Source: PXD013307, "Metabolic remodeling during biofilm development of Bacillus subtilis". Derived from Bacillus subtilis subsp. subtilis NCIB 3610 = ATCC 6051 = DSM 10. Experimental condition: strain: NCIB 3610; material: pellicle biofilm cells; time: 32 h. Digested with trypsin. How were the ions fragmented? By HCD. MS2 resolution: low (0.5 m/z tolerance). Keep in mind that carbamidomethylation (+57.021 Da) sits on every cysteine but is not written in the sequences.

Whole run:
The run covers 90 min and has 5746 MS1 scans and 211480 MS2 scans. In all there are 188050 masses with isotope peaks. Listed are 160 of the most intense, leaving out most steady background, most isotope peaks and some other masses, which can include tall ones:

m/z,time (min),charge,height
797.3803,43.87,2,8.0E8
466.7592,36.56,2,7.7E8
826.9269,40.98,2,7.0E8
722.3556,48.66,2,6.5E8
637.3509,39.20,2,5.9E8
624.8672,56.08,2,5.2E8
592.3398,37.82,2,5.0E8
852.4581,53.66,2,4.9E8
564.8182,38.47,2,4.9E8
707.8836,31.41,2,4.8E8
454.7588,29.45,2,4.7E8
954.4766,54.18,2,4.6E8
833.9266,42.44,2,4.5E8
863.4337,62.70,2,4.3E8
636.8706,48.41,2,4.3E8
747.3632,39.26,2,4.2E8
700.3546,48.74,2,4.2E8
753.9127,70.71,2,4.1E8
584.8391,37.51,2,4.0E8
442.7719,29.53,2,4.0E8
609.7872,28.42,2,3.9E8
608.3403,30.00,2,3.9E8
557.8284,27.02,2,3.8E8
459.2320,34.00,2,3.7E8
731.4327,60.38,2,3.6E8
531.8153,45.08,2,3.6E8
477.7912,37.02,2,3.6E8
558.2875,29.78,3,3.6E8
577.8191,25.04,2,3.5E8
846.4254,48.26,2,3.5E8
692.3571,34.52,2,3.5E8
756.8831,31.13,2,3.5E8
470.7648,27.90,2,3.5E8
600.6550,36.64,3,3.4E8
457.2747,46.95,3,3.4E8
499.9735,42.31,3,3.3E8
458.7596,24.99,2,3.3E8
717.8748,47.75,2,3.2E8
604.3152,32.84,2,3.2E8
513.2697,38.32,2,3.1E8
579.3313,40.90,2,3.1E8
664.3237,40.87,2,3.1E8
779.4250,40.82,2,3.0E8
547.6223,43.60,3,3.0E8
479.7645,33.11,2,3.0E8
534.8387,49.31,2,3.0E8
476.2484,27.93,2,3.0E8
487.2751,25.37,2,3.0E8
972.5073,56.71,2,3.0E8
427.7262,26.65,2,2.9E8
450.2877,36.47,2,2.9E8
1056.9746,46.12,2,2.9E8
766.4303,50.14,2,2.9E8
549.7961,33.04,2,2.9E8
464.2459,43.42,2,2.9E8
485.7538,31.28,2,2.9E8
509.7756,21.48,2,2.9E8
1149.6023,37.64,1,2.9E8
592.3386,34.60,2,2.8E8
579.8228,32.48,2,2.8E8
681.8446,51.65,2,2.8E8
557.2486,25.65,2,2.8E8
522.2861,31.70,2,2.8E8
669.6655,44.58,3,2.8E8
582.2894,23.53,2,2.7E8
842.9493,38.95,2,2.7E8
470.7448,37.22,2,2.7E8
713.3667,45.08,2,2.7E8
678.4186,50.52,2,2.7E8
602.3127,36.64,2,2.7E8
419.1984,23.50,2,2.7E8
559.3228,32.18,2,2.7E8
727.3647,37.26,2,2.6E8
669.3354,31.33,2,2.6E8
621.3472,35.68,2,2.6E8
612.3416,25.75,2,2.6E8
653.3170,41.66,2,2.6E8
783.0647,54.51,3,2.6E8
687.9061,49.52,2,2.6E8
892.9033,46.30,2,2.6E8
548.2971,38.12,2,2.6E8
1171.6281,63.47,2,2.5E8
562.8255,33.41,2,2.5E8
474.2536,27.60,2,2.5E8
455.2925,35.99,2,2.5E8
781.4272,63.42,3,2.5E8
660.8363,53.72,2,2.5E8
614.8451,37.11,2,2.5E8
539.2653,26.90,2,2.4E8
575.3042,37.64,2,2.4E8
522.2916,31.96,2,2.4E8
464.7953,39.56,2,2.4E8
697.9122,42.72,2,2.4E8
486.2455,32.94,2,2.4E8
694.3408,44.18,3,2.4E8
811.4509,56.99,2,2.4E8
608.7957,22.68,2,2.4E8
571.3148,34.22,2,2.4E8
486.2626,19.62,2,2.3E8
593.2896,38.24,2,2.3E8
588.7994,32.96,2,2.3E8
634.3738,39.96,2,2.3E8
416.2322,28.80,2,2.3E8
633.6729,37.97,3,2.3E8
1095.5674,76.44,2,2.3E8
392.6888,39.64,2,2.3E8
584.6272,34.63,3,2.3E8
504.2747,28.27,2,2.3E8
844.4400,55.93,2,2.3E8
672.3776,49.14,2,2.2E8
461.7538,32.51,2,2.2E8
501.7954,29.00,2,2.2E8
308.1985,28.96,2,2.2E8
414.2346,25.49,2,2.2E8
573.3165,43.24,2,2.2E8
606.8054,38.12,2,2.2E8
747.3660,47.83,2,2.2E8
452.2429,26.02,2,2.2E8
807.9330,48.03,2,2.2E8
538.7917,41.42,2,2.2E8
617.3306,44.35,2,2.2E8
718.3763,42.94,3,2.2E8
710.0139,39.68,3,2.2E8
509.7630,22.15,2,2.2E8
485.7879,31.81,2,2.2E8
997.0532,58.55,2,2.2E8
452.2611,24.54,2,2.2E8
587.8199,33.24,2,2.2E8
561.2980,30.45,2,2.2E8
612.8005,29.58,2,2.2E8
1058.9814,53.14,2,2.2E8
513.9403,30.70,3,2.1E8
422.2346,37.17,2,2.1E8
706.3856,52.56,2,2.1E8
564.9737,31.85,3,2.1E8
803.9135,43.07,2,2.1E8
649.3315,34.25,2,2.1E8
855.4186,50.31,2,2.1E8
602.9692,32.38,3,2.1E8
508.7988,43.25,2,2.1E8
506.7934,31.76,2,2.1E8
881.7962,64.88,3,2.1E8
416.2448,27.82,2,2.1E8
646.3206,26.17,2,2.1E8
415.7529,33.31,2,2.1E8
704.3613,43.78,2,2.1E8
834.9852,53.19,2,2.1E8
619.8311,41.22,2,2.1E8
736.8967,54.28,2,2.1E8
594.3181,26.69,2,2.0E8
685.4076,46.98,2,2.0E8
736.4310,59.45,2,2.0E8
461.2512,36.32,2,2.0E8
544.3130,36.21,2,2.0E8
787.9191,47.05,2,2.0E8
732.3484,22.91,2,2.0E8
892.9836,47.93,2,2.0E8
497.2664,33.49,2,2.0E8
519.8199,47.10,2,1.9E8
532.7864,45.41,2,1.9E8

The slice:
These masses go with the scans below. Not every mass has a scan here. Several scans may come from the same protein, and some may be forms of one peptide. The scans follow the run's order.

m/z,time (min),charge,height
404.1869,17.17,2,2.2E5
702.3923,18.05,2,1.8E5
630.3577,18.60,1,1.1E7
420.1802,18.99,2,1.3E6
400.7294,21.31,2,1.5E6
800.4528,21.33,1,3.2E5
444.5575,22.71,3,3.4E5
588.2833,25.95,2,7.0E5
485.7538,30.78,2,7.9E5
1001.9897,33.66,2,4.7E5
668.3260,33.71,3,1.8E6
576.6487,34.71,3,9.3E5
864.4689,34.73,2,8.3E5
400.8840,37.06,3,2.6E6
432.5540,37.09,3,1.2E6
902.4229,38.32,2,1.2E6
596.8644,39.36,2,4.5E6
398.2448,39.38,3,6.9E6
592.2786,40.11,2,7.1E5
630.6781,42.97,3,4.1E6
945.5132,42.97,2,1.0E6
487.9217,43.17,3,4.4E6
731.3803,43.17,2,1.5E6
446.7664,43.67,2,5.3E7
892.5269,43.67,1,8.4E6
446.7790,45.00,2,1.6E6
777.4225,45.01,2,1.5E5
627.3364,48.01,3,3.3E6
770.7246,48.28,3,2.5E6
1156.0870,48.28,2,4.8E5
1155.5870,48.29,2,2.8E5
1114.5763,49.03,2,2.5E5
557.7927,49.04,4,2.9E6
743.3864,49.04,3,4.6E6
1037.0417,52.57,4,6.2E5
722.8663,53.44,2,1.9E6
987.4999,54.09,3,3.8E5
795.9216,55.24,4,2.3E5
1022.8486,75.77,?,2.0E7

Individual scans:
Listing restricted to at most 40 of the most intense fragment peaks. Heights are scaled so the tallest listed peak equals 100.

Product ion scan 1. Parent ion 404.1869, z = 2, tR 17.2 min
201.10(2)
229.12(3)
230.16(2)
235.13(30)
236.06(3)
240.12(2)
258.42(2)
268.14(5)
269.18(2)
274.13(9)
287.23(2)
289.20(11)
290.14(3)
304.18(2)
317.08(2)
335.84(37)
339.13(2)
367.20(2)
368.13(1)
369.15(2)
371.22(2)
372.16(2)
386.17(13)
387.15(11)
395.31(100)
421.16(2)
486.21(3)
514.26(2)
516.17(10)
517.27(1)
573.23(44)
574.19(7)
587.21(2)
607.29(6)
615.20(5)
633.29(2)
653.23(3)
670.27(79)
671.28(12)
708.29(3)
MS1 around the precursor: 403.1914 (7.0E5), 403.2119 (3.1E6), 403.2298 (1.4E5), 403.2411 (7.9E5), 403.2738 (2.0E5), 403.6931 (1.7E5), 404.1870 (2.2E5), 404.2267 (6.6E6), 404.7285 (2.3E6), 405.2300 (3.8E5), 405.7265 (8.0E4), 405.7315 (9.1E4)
Assignment: VTADMDR (prob. 0.99)
Protein: Uncharacterized HTH-type transcriptional regulator YezE (yezE, Q7WY76)
Ions assigned: 201.10 [b2+], 290.14 [y2+], 369.15 [b4-H2O+], 395.31 [prec-H2O++], 421.16 [y3+], 607.29 [y5+], 615.20 [b6-H2O+], 633.29 [b6+], 708.29 [y6+]

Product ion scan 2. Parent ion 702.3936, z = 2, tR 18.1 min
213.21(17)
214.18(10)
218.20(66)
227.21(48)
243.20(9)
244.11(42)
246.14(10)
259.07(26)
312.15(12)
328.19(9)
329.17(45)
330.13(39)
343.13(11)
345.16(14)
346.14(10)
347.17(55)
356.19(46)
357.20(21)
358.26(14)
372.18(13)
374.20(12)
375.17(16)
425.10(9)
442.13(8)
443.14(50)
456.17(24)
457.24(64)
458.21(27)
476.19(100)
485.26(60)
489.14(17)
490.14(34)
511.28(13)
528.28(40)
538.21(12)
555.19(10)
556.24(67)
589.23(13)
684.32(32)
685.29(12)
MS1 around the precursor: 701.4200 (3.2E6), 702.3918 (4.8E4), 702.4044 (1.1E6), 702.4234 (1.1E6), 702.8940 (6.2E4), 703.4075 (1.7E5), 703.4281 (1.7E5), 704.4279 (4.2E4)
Assignment: no peptide assigned

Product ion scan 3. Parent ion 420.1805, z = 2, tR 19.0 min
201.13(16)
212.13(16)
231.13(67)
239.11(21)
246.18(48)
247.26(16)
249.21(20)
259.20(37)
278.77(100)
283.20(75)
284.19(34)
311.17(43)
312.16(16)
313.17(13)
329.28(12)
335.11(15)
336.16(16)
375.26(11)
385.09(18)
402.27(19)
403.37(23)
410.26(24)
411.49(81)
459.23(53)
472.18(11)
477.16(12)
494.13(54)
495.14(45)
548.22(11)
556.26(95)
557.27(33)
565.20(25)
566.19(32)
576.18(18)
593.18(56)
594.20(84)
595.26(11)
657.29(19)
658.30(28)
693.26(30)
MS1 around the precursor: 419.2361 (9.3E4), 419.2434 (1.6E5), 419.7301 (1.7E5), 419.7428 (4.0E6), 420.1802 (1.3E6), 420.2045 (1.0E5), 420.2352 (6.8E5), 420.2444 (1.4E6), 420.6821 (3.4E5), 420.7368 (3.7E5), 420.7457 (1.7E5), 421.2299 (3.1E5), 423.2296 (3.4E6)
Assignment: unassigned

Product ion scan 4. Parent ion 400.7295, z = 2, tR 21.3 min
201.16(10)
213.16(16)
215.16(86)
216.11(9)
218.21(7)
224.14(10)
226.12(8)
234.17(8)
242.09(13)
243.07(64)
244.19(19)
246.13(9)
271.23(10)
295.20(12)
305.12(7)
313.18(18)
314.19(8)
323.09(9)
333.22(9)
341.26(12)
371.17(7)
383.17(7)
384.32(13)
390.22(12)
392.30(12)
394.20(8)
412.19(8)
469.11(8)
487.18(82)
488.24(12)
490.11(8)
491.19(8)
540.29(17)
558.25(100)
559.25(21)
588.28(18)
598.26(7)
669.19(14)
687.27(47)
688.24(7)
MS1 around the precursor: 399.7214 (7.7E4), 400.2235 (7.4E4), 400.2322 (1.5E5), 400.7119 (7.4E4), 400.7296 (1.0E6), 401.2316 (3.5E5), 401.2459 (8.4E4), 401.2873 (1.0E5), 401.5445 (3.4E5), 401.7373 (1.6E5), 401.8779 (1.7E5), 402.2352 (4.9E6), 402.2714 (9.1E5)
Assignment: LEAPGSVK (prob. 0.99)
Protein: Uncharacterized HTH-type transcriptional regulator YezE (yezE, Q7WY76)
Ions assigned: 215.16 [a2+], 243.07 [b2+], 246.13 [y2+], 333.22 [y3+], 383.17 [a4+], 390.22 [y4+], 487.18 [y5+], 488.24 [y5+ M+1], 540.29 [y6-H2O+], 558.25 [y6+], 559.25 [y6+ M+1], 687.27 [y7+], 688.24 [y7+ M+1]

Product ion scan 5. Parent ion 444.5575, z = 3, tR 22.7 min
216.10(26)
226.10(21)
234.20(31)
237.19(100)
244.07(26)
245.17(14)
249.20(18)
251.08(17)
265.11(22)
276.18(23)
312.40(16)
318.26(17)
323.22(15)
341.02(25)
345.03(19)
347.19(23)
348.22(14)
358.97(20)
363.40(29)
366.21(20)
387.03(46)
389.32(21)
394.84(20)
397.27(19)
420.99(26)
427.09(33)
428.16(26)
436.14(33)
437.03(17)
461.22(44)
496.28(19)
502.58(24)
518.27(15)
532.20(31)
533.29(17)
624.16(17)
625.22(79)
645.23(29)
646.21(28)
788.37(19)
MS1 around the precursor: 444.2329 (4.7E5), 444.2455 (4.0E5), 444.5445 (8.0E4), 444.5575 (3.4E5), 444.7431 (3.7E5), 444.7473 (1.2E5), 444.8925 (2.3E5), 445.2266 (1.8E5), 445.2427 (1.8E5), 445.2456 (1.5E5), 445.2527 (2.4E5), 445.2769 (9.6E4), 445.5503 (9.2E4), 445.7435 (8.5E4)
Assignment: QSLYDTYGTKR (prob. 0.99)
Protein: Uncharacterized HTH-type transcriptional regulator YezE (yezE, Q7WY76)
Ions assigned: 216.10 [b2+], 363.40 [y6++], 420.99 [y7++], 427.09 [b7-H2O++], 436.14 [b7++], 461.22 [y4+], 502.58 [y8++], 624.16 [y5+]

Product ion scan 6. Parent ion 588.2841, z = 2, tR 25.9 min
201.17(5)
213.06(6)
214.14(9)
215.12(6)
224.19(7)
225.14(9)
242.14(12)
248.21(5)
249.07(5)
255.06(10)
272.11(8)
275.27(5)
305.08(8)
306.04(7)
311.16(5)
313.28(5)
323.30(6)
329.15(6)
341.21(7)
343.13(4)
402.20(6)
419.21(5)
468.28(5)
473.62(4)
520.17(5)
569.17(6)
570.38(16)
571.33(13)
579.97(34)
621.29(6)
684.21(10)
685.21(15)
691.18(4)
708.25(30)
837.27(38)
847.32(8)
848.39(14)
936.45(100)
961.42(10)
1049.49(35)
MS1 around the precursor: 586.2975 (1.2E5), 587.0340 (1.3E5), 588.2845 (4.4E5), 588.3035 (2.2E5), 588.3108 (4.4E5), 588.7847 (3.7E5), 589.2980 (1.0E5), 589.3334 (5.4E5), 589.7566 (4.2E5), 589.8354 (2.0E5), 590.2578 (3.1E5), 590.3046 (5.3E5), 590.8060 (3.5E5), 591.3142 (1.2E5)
Assignment: QSLYDTYGTK (prob. 0.95)
Protein: Uncharacterized HTH-type transcriptional regulator YezE (yezE, Q7WY76)
Ions assigned: 248.21 [y2+], 305.08 [y3+], 311.16 [b3-H2O+], 329.15 [b3+], 468.28 [y4+], 569.17 [y5+], 684.21 [y6+], 691.18 [b6-NH3+], 708.25 [b6+], 847.32 [y7+]

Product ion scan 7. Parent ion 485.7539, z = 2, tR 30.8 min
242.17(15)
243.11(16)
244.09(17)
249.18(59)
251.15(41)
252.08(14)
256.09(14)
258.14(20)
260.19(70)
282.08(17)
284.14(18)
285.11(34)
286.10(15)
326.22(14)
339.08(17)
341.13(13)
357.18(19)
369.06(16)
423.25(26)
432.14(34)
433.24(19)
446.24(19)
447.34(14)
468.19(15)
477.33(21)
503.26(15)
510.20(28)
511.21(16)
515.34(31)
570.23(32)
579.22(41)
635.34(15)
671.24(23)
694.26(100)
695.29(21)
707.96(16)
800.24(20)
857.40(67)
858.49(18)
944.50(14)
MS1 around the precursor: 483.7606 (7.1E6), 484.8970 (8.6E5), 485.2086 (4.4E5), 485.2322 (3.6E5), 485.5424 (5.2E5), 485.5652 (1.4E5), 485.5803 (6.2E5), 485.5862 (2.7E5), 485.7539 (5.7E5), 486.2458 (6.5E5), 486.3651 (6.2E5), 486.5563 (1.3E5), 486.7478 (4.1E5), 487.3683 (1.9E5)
Assignment: unknown

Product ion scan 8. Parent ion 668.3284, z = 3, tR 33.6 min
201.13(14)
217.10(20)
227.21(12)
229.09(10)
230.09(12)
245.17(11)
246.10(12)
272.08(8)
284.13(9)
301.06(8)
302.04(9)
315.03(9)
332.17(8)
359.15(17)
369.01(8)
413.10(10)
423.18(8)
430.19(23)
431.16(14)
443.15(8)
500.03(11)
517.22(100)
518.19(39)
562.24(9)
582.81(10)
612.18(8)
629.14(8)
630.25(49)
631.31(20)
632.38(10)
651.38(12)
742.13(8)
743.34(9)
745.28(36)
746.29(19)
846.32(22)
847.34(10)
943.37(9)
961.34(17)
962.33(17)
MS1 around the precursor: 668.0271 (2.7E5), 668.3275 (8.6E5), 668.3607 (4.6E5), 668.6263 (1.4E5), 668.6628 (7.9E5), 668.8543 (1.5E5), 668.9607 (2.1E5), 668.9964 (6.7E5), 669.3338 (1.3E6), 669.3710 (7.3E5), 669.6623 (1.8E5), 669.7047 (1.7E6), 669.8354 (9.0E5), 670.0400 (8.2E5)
Assignment: AKDQGELNGEDTDISALAR (prob. 0.99)
Protein: Uncharacterized HTH-type transcriptional regulator YezE (yezE, Q7WY76)
Ions assigned: 246.10 [y2+], 315.03 [b3+], 359.15 [y3+], 413.10 [y4-NH3+], 430.19 [y4+], 443.15 [b4+], 500.03 [b5+], 517.22 [y5+], 518.19 [y5+ M+1], 612.18 [b6-NH3+ or y6-H2O+], 629.14 [b6+], 630.25 [y6+], 742.13 [b7+], 745.28 [y7+], 746.29 [y7+ M+1], 846.32 [y8+], 847.34 [y8+ M+1], 943.37 [y9-H2O+], 961.34 [y9+]

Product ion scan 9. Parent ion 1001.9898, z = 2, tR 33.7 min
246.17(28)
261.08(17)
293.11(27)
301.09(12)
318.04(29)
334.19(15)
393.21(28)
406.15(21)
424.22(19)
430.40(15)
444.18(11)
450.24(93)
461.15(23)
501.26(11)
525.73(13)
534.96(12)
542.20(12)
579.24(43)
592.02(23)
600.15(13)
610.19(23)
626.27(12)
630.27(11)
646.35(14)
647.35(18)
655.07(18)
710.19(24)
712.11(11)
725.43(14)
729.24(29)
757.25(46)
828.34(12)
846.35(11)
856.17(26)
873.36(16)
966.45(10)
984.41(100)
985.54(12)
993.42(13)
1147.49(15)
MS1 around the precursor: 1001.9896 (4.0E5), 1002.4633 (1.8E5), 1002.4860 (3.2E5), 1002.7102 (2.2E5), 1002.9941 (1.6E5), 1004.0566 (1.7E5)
The same neutral mass as scan 8, in a different charge state and at about the same time. The peaks in common include scan 8's y2+, y4+, y6+ and y8+.
Assignment: AKDQGELNGEDTDISALAR (prob. 0.90)
Protein: Uncharacterized HTH-type transcriptional regulator YezE (yezE, Q7WY76)
Ions assigned: 246.17 [y2+], 430.40 [y4+], 579.24 [b11++], 630.27 [y6+], 725.43 [b7-NH3+], 828.34 [a8+ or y8-H2O+], 846.35 [y8+], 856.17 [b8+], 966.45 [y18++], 1147.49 [y11+]

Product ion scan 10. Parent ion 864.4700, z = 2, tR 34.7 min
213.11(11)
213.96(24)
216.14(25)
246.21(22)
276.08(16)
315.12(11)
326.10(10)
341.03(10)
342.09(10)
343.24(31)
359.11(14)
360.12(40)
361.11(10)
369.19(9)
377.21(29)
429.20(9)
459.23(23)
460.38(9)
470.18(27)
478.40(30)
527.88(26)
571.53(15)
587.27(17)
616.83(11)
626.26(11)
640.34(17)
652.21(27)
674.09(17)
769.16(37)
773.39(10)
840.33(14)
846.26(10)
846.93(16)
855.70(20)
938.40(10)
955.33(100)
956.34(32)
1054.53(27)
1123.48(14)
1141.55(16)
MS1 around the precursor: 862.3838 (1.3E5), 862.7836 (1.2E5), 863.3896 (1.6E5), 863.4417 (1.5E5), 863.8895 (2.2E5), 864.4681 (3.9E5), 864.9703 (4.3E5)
Assignment: RIAEGLEADVSQVNVK (prob. 0.99)
Protein: 2-C-methyl-D-erythritol 2,4-cyclodiphosphate synthase (ispF, Q06756)
Ions assigned: 246.21 [y2+], 341.03 [b3+], 360.12 [y3+], 361.11 [y3+ M+1], 459.23 [y4+], 460.38 [y4+ M+1], 470.18 [b4+], 478.40 [b9++], 527.88 [b10++], 587.27 [y5+], 640.34 [b6+], 769.16 [b7+], 773.39 [y7+], 840.33 [b8+], 855.70 [prec-H2O++], 938.40 [b9-NH3+], 955.33 [b9+], 956.34 [b9+ M+1], 1054.53 [b10+], 1123.48 [b11-H2O+], 1141.55 [b11+]

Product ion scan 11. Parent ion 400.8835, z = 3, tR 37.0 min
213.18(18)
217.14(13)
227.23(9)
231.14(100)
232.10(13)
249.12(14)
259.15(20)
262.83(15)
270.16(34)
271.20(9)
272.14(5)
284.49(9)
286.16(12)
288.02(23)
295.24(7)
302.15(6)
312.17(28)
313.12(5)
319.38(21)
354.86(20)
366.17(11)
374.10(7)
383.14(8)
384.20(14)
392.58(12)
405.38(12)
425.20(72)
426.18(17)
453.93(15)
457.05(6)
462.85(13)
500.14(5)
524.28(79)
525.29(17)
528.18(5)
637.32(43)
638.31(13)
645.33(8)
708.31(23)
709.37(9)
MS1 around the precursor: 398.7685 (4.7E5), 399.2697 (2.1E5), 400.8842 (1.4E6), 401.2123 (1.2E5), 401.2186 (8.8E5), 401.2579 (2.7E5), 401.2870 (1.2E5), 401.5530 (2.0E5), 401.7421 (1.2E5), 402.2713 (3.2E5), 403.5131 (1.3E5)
Assignment: EFDTALVLHR (prob. 0.99)
Protein: Uncharacterized HTH-type transcriptional regulator YezE (yezE, Q7WY76)
Ions assigned: 213.18 [y3++ or y5+++], 249.12 [a2+], 259.15 [b2-H2O+], 262.83 [y4++], 312.17 [y2+], 319.38 [y5++], 354.86 [y6++], 374.10 [b3-H2O+], 405.38 [y7++], 425.20 [y3+], 426.18 [y3+ M+1], 462.85 [y8++], 524.28 [y4+], 525.29 [y4+ M+1], 637.32 [y5+], 638.31 [y5+ M+1], 708.31 [y6+], 709.37 [y6+ M+1]

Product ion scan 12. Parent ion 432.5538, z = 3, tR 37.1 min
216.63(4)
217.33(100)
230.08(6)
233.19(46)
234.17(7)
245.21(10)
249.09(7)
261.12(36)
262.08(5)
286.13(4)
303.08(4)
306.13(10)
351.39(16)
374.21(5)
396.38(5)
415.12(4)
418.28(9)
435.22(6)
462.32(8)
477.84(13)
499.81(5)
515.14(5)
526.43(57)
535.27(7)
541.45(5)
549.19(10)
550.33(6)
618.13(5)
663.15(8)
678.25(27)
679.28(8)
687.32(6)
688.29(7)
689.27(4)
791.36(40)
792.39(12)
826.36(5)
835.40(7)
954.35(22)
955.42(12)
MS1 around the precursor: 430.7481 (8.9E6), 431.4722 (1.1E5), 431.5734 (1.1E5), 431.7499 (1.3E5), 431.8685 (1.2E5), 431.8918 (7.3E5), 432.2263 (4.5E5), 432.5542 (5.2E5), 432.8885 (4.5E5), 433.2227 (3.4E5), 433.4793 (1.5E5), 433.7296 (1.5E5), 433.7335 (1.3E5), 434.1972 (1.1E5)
Assignment: MLPYIEDMRK (prob. 0.99)
Protein: 2-C-methyl-D-erythritol 2,4-cyclodiphosphate synthase (ispF, Q06756)
Ions assigned: 245.21 [b2+], 286.13 [y2-NH3+], 303.08 [y2+], 351.39 [y8+++], 374.21 [b6++], 396.38 [y6++], 477.84 [y7++], 526.43 [y8++], 549.19 [y4+], 618.13 [b5+], 678.25 [y5+], 679.28 [y5+ M+1], 791.36 [y6+], 792.39 [y6+ M+1], 954.35 [y7+], 955.42 [y7+ M+1]

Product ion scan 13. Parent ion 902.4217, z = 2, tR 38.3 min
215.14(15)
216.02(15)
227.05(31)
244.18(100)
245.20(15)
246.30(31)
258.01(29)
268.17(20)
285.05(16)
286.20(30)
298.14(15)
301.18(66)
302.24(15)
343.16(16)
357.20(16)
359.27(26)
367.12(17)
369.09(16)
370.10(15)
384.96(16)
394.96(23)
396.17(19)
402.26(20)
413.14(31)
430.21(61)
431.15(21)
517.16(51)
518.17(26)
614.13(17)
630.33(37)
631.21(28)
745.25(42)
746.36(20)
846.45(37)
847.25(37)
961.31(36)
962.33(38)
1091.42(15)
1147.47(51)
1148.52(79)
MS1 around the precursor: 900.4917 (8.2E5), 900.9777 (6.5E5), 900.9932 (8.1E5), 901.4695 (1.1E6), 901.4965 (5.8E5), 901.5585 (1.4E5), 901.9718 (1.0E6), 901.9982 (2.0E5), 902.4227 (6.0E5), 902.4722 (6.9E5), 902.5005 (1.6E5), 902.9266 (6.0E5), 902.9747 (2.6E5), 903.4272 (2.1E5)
Relative to scan 8, this peptide measures about 199.13 Da lighter. The peaks in common include that scan's y2+, y3+, y5+, y6+, y7+, y8+ and y9+. Moved by the same mass: scan 8's b4+ to 244.18 (b2+ here), b5+ to 301.18 (b3+ here).
Assignment: DQGELNGEDTDISALAR (prob. 0.99)
Protein: Uncharacterized HTH-type transcriptional regulator YezE (yezE, Q7WY76)
Ions assigned: 216.02 [a2+], 227.05 [b2-NH3+], 244.18 [b2+], 246.30 [y2+], 301.18 [b3+], 359.27 [y3+], 402.26 [a4+], 413.14 [b4-NH3+], 430.21 [y4+ or b4+], 517.16 [y5+], 630.33 [y6+], 745.25 [y7+], 746.36 [y7+ M+1], 846.45 [y8+], 961.31 [y9+], 1147.47 [y11+]

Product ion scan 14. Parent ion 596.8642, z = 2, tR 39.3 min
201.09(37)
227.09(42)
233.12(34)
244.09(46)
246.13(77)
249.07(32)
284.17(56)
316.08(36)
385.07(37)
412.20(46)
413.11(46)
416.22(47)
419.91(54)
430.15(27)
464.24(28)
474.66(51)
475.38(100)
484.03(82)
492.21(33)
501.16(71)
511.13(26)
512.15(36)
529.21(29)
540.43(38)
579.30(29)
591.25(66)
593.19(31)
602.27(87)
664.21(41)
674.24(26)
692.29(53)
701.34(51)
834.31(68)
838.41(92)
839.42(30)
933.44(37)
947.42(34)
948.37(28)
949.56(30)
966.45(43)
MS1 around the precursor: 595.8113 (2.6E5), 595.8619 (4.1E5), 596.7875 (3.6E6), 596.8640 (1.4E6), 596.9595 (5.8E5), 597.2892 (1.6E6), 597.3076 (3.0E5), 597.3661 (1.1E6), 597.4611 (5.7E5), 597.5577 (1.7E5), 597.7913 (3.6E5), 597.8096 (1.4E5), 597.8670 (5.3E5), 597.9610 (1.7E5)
Assignment: LLQHVWGIVK (prob. 0.99)
Protein: 2-C-methyl-D-erythritol 2,4-cyclodiphosphate synthase (ispF, Q06756)
Ions assigned: 227.09 [b2+], 246.13 [y2+], 416.22 [y4+], 419.91 [y7++], 464.24 [a4+], 492.21 [b4+], 540.43 [y9++], 591.25 [b5+], 602.27 [y5+], 701.34 [y6+], 834.31 [b7+], 838.41 [y7+], 839.42 [y7+ M+1], 947.42 [b8+], 966.45 [y8+]

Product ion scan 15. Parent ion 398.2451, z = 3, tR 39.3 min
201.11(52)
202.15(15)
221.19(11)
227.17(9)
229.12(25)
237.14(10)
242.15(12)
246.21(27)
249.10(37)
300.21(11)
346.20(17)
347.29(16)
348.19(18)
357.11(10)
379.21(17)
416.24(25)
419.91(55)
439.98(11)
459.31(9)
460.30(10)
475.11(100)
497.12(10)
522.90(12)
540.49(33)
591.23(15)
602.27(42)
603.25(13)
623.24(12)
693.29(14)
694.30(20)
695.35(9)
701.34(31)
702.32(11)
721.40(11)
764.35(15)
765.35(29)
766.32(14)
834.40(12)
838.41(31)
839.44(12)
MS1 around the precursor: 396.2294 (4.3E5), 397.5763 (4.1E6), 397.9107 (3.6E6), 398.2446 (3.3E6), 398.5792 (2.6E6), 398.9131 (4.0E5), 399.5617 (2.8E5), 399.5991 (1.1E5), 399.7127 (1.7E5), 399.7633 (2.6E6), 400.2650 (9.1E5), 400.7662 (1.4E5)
Same neutral mass as scan 14, at another charge and at about the same time. The peaks in common include that scan's b7+, y2+, y4+, y5+, y6+, y7+, y7++ and y9++.
Assignment: LLQHVWGIVK (prob. 0.99)
Protein: 2-C-methyl-D-erythritol 2,4-cyclodiphosphate synthase (ispF, Q06756)
Ions assigned: 227.17 [b2+], 229.12 [y2-NH3+], 246.21 [y2+], 416.24 [y4+], 419.91 [y7++], 540.49 [y9++], 591.23 [b5+], 602.27 [y5+], 603.25 [y5+ M+1], 701.34 [y6+], 702.32 [y6+ M+1], 834.40 [b7+], 838.41 [y7+], 839.44 [y7+ M+1]

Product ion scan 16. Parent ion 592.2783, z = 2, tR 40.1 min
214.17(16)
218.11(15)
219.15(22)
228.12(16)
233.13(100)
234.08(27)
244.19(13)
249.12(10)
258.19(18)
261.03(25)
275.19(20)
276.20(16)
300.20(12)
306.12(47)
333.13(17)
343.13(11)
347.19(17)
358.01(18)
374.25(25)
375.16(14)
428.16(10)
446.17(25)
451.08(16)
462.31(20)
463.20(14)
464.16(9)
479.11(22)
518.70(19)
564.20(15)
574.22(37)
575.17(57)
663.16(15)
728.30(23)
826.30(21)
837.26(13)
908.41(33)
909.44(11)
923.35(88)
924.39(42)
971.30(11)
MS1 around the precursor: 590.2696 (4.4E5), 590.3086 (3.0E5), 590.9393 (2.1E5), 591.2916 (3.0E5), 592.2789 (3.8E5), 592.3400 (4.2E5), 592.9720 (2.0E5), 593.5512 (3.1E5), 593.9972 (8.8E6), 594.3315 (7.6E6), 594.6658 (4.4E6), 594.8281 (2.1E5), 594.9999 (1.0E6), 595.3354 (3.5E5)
Assignment: M(+15.99)LPYIEDMR (prob. 0.99)
Protein: 2-C-methyl-D-erythritol 2,4-cyclodiphosphate synthase (ispF, Q06756)
Ions assigned: 233.13 [a2+], 261.03 [b2+], 306.12 [y2+], 358.01 [b3+], 462.31 [y7++], 518.70 [y8++], 663.16 [y5+], 826.30 [y6+], 923.35 [y7+], 924.39 [y7+ M+1]

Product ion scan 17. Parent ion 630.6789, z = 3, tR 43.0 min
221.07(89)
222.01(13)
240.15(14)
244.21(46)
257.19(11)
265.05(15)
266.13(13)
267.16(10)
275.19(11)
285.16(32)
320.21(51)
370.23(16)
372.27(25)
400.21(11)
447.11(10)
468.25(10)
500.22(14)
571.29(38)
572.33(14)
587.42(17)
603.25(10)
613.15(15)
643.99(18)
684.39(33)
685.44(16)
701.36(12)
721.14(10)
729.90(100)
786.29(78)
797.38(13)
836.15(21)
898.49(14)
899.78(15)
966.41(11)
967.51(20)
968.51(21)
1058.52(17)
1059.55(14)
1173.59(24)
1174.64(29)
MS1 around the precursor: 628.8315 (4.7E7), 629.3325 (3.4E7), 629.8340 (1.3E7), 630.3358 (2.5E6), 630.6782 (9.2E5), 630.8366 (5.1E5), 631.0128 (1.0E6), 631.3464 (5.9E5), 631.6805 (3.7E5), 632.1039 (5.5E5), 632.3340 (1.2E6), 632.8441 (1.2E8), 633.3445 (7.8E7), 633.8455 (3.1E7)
Assignment: GYVLGNIDCTIIAQKPK (prob. 0.99)
Protein: 2-C-methyl-D-erythritol 2,4-cyclodiphosphate synthase (ispF, Q06756)
Ions assigned: 221.07 [b2+], 244.21 [y2+], 320.21 [b3+], 372.27 [y3+], 500.22 [y4+], 571.29 [y5+], 572.33 [y5+ M+1], 587.42 [y10++], 643.99 [y11++], 684.39 [y6+], 685.44 [y6+ M+1], 701.36 [y12++], 786.29 [y14++], 797.38 [y7+], 898.49 [y8+], 1058.52 [y9+], 1059.55 [y9+ M+1], 1173.59 [y10+]

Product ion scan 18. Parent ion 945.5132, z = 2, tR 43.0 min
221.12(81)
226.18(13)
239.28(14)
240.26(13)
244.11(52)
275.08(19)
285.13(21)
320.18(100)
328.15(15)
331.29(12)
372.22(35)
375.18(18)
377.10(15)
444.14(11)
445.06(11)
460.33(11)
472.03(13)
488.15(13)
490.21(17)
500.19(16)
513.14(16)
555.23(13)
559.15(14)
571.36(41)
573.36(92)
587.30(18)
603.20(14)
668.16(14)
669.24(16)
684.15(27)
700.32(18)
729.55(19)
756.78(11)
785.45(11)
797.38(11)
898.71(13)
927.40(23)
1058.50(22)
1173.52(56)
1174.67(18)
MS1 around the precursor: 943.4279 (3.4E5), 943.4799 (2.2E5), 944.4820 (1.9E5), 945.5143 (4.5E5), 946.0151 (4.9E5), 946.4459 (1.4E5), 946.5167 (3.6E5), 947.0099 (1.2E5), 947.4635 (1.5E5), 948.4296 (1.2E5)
The same neutral mass as scan 17, in a different charge state and at about the same time. Recurring here: that scan's y3+, y4+, y5+, y6+, y7+, y8+, y9+ and y10+.
Assignment: GYVLGNIDCTIIAQKPK (prob. 0.99)
Protein: 2-C-methyl-D-erythritol 2,4-cyclodiphosphate synthase (ispF, Q06756)
Ions assigned: 221.12 [b2+], 226.18 [y2-H2O+], 244.11 [y2+], 320.18 [b3+], 372.22 [y3+], 472.03 [b5-H2O+], 490.21 [b5+], 500.19 [y4+], 571.36 [y5+], 587.30 [b6-NH3+ or y10++], 684.15 [y6+], 700.32 [b7-NH3+], 729.55 [y13++], 797.38 [y7+], 898.71 [y8+], 1058.50 [y9+], 1173.52 [y10+], 1174.67 [y10+ M+1]

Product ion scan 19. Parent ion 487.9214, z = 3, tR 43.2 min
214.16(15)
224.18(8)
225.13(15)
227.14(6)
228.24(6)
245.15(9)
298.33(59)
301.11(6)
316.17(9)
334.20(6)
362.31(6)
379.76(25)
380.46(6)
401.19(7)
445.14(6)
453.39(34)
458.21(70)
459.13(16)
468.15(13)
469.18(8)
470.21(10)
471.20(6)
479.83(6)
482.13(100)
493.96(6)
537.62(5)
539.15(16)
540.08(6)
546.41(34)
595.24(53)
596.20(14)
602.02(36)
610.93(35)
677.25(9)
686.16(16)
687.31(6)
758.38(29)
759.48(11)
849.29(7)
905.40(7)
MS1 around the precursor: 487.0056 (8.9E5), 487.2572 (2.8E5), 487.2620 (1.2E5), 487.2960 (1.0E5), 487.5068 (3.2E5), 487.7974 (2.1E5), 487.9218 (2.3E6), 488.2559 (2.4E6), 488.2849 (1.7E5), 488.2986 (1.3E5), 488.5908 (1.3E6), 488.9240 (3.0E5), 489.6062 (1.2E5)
Assignment: QLEDAFYHGLLR (prob. 0.99)
Protein: Uncharacterized HTH-type transcriptional regulator YezE (yezE, Q7WY76)
Ions assigned: 214.16 [a2+], 224.18 [b2-H2O+], 225.13 [b2-NH3+], 298.33 [y5++], 379.76 [y6++], 401.19 [y3+], 453.39 [y7++], 458.21 [y4+], 459.13 [y4+ M+1], 468.15 [b4-H2O+], 482.13 [prec-H2O+++], 539.15 [b5-H2O+], 546.41 [y9++], 595.24 [y5+], 596.20 [y5+ M+1], 610.93 [y10++], 686.16 [b6-H2O+], 687.31 [b6-H2O+ M+1], 758.38 [y6+], 759.48 [y6+ M+1], 849.29 [b7-H2O+], 905.40 [y7+]

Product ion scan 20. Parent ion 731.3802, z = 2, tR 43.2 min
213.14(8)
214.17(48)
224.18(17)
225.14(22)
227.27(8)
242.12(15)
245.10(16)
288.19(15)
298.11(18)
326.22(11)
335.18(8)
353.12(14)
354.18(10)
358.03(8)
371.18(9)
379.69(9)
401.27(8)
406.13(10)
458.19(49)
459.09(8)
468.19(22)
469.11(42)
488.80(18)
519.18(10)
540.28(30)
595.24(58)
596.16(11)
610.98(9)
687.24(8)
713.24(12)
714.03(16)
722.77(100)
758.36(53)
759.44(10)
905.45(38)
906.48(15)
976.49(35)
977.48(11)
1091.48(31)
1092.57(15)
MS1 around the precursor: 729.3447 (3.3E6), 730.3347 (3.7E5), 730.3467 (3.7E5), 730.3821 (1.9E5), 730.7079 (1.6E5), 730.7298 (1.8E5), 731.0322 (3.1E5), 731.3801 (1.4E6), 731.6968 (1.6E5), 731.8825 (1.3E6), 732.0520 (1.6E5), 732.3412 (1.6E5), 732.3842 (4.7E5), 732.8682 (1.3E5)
The same neutral mass as scan 19, in a different charge state and at about the same time. Recurring here: scan 19's y3+, y4+, y5+, y6+, y6++, y7+ and y10++.
Assignment: QLEDAFYHGLLR (prob. 0.99)
Protein: Uncharacterized HTH-type transcriptional regulator YezE (yezE, Q7WY76)
Ions assigned: 214.17 [a2+], 224.18 [b2-H2O+], 225.14 [b2-NH3+], 242.12 [b2+], 288.19 [y2+], 353.12 [b3-H2O+], 371.18 [b3+], 379.69 [y6++], 401.27 [y3+], 458.19 [y4+], 459.09 [y4+ M+1], 468.19 [b4-H2O+], 469.11 [b4-NH3+], 488.80 [y8++], 540.28 [b5-NH3+], 595.24 [y5+], 596.16 [y5+ M+1], 610.98 [y10++], 687.24 [b6-NH3+], 758.36 [y6+], 759.44 [y6+ M+1], 905.45 [y7+], 906.48 [y7+ M+1], 976.49 [y8+], 977.48 [y8+ M+1], 1091.48 [y9+], 1092.57 [y9+ M+1]

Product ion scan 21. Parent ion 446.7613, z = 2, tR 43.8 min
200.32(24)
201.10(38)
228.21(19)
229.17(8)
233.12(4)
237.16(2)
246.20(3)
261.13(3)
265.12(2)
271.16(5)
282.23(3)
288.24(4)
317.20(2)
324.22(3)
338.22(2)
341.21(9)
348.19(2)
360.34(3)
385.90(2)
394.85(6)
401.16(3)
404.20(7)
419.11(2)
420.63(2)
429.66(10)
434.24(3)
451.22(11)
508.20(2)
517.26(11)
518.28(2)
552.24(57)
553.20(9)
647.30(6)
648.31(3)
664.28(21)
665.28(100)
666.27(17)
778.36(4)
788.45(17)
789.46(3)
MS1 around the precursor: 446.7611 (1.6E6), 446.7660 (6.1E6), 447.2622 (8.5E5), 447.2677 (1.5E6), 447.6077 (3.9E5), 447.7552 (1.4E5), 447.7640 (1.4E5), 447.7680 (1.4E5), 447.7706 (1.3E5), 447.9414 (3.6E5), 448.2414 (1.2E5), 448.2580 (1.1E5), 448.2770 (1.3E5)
Assignment: DLFLSAVK (prob. 0.85) / anything else (prob. 0.15)
Protein: Uncharacterized HTH-type transcriptional regulator YezE (yezE, Q7WY76)
Ions assigned: 201.10 [a2+], 228.21 [y2-H2O+], 246.20 [y2+], 317.20 [y3+], 348.19 [a3+], 404.20 [y4+], 517.26 [y5+], 518.28 [y5+ M+1], 664.28 [y6+]

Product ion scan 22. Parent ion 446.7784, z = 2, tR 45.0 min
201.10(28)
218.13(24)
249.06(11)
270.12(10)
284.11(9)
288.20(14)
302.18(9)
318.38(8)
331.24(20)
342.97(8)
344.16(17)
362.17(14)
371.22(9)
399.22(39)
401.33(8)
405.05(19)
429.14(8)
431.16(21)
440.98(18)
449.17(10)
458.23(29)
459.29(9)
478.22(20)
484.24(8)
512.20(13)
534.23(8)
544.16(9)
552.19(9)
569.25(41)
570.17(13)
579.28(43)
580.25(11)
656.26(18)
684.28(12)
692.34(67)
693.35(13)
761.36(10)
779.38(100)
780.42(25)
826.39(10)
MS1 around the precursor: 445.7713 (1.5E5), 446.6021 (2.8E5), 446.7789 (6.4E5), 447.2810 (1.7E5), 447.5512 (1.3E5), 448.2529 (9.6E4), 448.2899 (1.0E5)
Assignment: LSLTFIAK (prob. 0.99)
Protein: Uncharacterized HTH-type transcriptional regulator YezE (yezE, Q7WY76)
Ions assigned: 201.10 [b2+], 218.13 [y2+], 331.24 [y3+], 478.22 [y4+], 534.23 [a5+], 544.16 [b5-H2O+], 579.28 [y5+], 580.25 [y5+ M+1], 692.34 [y6+], 693.35 [y6+ M+1], 761.36 [y7-H2O+], 779.38 [y7+], 780.42 [y7+ M+1]

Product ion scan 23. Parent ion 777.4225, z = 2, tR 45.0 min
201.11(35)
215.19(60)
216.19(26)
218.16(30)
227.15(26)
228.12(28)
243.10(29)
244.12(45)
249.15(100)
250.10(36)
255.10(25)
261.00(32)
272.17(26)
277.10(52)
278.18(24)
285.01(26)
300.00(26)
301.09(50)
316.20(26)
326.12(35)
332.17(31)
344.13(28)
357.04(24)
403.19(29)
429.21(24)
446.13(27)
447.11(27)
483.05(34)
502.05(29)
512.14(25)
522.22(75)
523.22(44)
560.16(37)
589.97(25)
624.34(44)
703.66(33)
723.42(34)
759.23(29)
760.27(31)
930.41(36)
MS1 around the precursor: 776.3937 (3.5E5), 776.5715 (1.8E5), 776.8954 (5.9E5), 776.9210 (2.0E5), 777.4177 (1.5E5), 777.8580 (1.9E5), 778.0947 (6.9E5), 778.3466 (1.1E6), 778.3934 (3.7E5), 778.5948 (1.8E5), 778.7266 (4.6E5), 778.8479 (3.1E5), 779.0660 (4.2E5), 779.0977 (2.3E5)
Assignment: unidentified

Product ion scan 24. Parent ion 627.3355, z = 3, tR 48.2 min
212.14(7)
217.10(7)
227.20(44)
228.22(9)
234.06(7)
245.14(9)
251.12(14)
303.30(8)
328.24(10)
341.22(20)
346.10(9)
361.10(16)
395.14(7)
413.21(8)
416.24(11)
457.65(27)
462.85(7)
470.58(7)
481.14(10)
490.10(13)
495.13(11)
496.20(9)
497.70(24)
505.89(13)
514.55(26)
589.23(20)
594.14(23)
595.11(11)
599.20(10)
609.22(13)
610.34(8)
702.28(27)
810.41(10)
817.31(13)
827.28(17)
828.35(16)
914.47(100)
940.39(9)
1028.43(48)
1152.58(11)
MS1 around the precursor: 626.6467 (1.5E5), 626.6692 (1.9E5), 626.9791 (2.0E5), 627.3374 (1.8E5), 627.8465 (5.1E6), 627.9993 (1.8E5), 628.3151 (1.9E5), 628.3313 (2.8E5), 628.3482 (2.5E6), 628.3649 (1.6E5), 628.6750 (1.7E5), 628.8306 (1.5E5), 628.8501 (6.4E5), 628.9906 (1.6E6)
Assignment: no reliable match

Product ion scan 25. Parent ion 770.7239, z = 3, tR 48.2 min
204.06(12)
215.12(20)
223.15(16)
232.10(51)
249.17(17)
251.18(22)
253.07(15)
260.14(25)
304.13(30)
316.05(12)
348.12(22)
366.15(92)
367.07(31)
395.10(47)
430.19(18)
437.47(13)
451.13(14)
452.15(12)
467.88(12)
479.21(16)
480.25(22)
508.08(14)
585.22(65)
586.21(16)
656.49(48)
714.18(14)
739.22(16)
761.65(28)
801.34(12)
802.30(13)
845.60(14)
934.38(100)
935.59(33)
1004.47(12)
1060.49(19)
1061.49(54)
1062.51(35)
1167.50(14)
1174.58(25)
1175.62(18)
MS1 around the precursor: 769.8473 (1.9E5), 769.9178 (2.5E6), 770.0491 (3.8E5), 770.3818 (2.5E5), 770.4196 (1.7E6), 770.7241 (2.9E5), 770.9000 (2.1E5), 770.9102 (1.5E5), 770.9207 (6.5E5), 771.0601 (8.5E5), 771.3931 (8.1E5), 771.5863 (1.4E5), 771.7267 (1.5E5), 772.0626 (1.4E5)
Assignment: ACYIINSAIEQIPHDPELAR (prob. 0.90)
Protein: Uncharacterized HTH-type transcriptional regulator YezE (yezE, Q7WY76)
Ions assigned: 204.06 [a2+], 232.10 [b2+], 395.10 [b3+], 480.25 [a4+], 508.08 [b4+], 585.22 [y5+], 586.21 [y5+ M+1], 845.60 [y15++], 934.38 [y8+]

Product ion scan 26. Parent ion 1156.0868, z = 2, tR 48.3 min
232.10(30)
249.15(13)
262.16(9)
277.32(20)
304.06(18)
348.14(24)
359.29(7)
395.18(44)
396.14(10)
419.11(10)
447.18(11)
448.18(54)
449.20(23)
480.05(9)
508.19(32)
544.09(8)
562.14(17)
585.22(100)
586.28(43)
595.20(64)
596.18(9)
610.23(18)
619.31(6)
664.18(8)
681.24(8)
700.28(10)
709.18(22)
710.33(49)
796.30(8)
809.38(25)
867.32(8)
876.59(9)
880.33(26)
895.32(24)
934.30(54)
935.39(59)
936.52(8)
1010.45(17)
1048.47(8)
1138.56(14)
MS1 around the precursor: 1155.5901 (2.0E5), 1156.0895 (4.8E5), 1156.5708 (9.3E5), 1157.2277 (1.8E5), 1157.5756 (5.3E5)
Assignment: ACYIINSAIEQIPHDPELAR picked at isotope +1 (prob. 0.90)
Protein: Uncharacterized HTH-type transcriptional regulator YezE (yezE, Q7WY76)
Ions assigned: 232.10 [b2+], 359.29 [y3+], 395.18 [b3+], 396.14 [b3+ M+1], 480.05 [a4+], 508.19 [b4+], 585.22 [y5+], 586.28 [y5+ M+1], 700.28 [y6+], 709.18 [y12++], 934.30 [y8+]

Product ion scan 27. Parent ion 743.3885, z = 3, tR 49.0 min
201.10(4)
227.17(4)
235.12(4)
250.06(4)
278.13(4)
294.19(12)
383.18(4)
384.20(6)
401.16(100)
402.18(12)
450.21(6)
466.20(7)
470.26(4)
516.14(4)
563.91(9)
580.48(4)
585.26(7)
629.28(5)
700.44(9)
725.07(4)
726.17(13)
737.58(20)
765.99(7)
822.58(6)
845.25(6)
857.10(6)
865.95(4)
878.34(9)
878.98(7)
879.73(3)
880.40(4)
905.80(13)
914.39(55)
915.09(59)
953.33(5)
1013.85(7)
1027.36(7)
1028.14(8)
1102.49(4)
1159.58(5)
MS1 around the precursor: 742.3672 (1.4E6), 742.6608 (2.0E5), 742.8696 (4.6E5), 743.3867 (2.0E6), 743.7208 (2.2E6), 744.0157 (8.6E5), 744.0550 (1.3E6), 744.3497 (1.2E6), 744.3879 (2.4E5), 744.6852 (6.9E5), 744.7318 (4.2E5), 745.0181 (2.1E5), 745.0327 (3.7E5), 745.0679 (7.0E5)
Assignment: EAIRDIFQEGVNALRDPER (prob. 0.99)
Protein: Uncharacterized HTH-type transcriptional regulator YezE (yezE, Q7WY76)
Ions assigned: 201.10 [b2+], 383.18 [y3-H2O+], 401.16 [y3+], 402.18 [y3+ M+1], 470.26 [b4+], 516.14 [y4+], 563.91 [y10++], 580.48 [b10++], 585.26 [b5+], 700.44 [y18+++], 737.58 [prec-H2O+++], 765.99 [y13++], 822.58 [y14++], 845.25 [b7+], 857.10 [b15++], 905.80 [b16-H2O++ or b16-NH3++], 914.39 [b16++], 1102.49 [b9+], 1159.58 [b10+]

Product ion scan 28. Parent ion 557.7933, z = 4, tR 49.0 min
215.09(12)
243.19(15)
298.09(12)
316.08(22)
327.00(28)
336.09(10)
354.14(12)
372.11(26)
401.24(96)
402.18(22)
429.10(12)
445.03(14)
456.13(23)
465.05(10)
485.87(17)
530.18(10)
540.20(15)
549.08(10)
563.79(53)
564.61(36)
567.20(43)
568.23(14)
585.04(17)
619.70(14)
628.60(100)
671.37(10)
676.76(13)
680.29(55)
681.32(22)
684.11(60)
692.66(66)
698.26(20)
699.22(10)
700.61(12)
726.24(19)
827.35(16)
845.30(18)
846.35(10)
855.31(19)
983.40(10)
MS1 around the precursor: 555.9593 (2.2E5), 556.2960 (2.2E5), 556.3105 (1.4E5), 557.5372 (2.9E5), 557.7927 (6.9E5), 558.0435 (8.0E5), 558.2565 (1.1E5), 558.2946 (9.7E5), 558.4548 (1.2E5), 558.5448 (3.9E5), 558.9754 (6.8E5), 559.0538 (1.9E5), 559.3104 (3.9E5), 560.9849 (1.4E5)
The same neutral mass as scan 27, at another charge and at about the same time. The peaks in common include scan 27's b5+, b7+, y3+, y10++ and y18+++.
Assignment: EAIRDIFQEGVNALRDPER (prob. 0.99)
Protein: Uncharacterized HTH-type transcriptional regulator YezE (yezE, Q7WY76)
Ions assigned: 401.24 [y3+], 402.18 [y3+ M+1], 485.87 [y8++], 563.79 [y10++], 567.20 [b5-H2O+], 568.23 [b5-H2O+ M+1], 585.04 [b5+], 628.60 [y11++], 676.76 [y17+++], 680.29 [b6-H2O+], 681.32 [b6-H2O+ M+1], 692.66 [y12++], 698.26 [b6+], 699.22 [b6+ M+1], 700.61 [y18+++], 827.35 [b7-H2O+], 845.30 [b7+], 846.35 [b7+ M+1]

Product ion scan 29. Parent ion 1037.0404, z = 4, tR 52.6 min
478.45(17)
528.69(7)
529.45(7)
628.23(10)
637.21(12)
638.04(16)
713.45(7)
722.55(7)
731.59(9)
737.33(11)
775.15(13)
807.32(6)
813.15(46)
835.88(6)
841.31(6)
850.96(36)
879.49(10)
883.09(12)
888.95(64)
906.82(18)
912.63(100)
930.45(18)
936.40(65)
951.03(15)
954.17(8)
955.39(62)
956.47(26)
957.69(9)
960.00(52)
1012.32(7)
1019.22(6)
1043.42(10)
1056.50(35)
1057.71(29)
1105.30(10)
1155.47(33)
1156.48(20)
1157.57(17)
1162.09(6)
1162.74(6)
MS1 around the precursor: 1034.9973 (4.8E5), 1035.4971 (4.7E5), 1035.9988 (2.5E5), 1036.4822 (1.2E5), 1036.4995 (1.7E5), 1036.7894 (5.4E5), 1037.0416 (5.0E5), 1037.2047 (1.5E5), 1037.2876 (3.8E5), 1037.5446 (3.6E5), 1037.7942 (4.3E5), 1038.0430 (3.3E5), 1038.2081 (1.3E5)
Assignment: unknown

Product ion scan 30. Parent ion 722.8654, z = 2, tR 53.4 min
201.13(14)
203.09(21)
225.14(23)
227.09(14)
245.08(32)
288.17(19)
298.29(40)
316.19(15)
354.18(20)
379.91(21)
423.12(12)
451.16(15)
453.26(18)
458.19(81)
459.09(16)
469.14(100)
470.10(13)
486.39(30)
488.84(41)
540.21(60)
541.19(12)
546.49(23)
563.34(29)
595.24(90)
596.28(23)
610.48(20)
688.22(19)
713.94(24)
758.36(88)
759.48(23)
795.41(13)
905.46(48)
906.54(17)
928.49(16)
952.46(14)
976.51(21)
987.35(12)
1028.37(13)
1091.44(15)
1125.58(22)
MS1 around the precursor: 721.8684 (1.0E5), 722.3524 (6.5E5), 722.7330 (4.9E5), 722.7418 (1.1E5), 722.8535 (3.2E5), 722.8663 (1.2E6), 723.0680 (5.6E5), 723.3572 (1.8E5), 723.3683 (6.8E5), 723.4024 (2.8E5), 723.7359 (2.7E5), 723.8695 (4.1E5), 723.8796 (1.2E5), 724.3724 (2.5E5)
Compared with scan 19, the neutral mass is about 17.03 Da lighter. The peaks in common include that scan's y4+, y5+, y6+, y6++, y7+, y7++ and y9++.
Assignment: (-17.03)-QLEDAFYHGLLR (prob. 0.99)
Protein: Uncharacterized HTH-type transcriptional regulator YezE (yezE, Q7WY76)
Ions assigned: 225.14 [b2+], 288.17 [y2+], 354.18 [b3+], 379.91 [y6++], 451.16 [b4-H2O+], 453.26 [y7++], 458.19 [y4+], 459.09 [y4+ M+1], 469.14 [b4+], 470.10 [b4+ M+1], 488.84 [y8++], 540.21 [b5+], 541.19 [b5+ M+1], 546.49 [y9++], 595.24 [y5+], 596.28 [y5+ M+1], 713.94 [prec-H2O++], 758.36 [y6+], 759.48 [y6+ M+1], 905.46 [y7+], 906.54 [y7+ M+1], 976.51 [y8+], 987.35 [b8+], 1091.44 [y9+]

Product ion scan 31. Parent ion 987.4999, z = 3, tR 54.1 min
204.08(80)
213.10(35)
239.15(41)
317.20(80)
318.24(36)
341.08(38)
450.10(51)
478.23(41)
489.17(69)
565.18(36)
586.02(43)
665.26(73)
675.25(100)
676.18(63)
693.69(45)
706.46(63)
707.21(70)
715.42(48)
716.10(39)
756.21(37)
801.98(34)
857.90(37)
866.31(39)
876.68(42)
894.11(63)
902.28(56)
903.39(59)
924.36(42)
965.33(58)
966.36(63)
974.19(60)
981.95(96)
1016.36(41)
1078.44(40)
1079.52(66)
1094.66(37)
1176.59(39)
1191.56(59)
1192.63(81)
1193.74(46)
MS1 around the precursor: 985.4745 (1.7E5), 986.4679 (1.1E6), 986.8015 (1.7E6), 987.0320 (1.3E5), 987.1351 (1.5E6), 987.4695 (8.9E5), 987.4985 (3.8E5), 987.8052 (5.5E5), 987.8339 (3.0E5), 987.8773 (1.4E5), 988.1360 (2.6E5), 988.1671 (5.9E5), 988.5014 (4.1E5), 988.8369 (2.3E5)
Assignment: GLLGHSDADVLLHTVADACLGAVGEGDIGK (prob. 0.99)
Protein: 2-C-methyl-D-erythritol 2,4-cyclodiphosphate synthase (ispF, Q06756)
Ions assigned: 204.08 [y2+], 317.20 [y3+], 341.08 [b4+ or b7++], 478.23 [b5+], 489.17 [y5+], 565.18 [b6+], 675.25 [y7+], 715.42 [b14++], 857.90 [b17++], 866.31 [b9+], 902.28 [y10+], 965.33 [b10+], 1078.44 [b11+], 1191.56 [b12+]

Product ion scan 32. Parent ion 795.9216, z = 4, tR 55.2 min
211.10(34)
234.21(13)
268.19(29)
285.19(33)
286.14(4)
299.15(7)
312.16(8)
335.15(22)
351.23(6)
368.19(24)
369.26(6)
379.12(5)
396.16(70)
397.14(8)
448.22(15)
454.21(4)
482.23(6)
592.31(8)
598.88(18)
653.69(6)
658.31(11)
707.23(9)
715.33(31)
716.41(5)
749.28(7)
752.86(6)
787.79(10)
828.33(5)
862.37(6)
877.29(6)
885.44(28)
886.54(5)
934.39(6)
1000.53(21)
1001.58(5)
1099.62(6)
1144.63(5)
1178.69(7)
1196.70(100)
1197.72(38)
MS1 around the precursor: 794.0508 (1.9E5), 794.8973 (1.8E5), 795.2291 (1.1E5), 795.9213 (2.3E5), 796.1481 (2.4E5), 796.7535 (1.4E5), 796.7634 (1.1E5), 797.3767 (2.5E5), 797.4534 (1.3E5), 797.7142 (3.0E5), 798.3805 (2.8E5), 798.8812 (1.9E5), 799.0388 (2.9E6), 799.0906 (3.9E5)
Assignment: not identified

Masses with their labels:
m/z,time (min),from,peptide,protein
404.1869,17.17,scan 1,VTADMDR,yezE
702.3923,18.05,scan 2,no label,-
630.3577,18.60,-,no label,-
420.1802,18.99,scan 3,no label,-
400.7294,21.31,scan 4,LEAPGSVK,yezE
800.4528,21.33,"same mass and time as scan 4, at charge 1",LEAPGSVK,yezE
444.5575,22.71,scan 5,QSLYDTYGTKR,yezE
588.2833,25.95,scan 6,QSLYDTYGTK,yezE
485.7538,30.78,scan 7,no label,-
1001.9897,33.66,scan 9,AKDQGELNGEDTDISALAR,yezE
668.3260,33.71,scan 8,AKDQGELNGEDTDISALAR,yezE
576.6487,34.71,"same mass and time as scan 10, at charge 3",RIAEGLEADVSQVNVK,ispF
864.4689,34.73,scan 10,RIAEGLEADVSQVNVK,ispF
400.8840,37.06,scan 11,EFDTALVLHR,yezE
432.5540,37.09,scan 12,MLPYIEDMRK,ispF
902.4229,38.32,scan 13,DQGELNGEDTDISALAR,yezE
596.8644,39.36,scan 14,LLQHVWGIVK,ispF
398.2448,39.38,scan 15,LLQHVWGIVK,ispF
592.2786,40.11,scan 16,M(+15.99)LPYIEDMR,ispF
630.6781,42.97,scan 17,GYVLGNIDCTIIAQKPK,ispF
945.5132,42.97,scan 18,GYVLGNIDCTIIAQKPK,ispF
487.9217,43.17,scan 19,QLEDAFYHGLLR,yezE
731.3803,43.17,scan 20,QLEDAFYHGLLR,yezE
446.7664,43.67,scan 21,DLFLSAVK,yezE
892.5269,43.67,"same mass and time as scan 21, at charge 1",DLFLSAVK,yezE
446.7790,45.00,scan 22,LSLTFIAK,yezE
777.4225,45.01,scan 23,no label,-
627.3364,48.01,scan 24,no label,-
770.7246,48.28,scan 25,ACYIINSAIEQIPHDPELAR,yezE
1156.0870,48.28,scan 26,ACYIINSAIEQIPHDPELAR picked at isotope +1,yezE
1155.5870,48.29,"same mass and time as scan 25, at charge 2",ACYIINSAIEQIPHDPELAR,yezE
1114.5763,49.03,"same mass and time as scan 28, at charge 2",EAIRDIFQEGVNALRDPER,yezE
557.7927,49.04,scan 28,EAIRDIFQEGVNALRDPER,yezE
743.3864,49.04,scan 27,EAIRDIFQEGVNALRDPER,yezE
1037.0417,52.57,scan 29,no label,-
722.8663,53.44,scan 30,(-17.03)-QLEDAFYHGLLR,yezE
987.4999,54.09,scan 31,GLLGHSDADVLLHTVADACLGAVGEGDIGK,ispF
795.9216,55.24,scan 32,no label,-
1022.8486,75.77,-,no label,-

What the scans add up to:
- Scans 1, 4, 5, 6, 8, 9, 11, 13, 19, 20, 21, 22, 25, 26, 27, 28 and 30: 12 peptides of Uncharacterized HTH-type transcriptional regulator YezE (yezE, Q7WY76). These scans cover residues 6-15, 42-60, 74-100, 103-122, 130-160 and 167-181 of its 194 residues.
- Scans 10, 12, 14, 15, 16, 17, 18 and 31: 6 peptides of 2-C-methyl-D-erythritol 2,4-cyclodiphosphate synthase (ispF, Q06756). These scans cover residues 31-60, 77-86 and 89-131 of its 158 residues.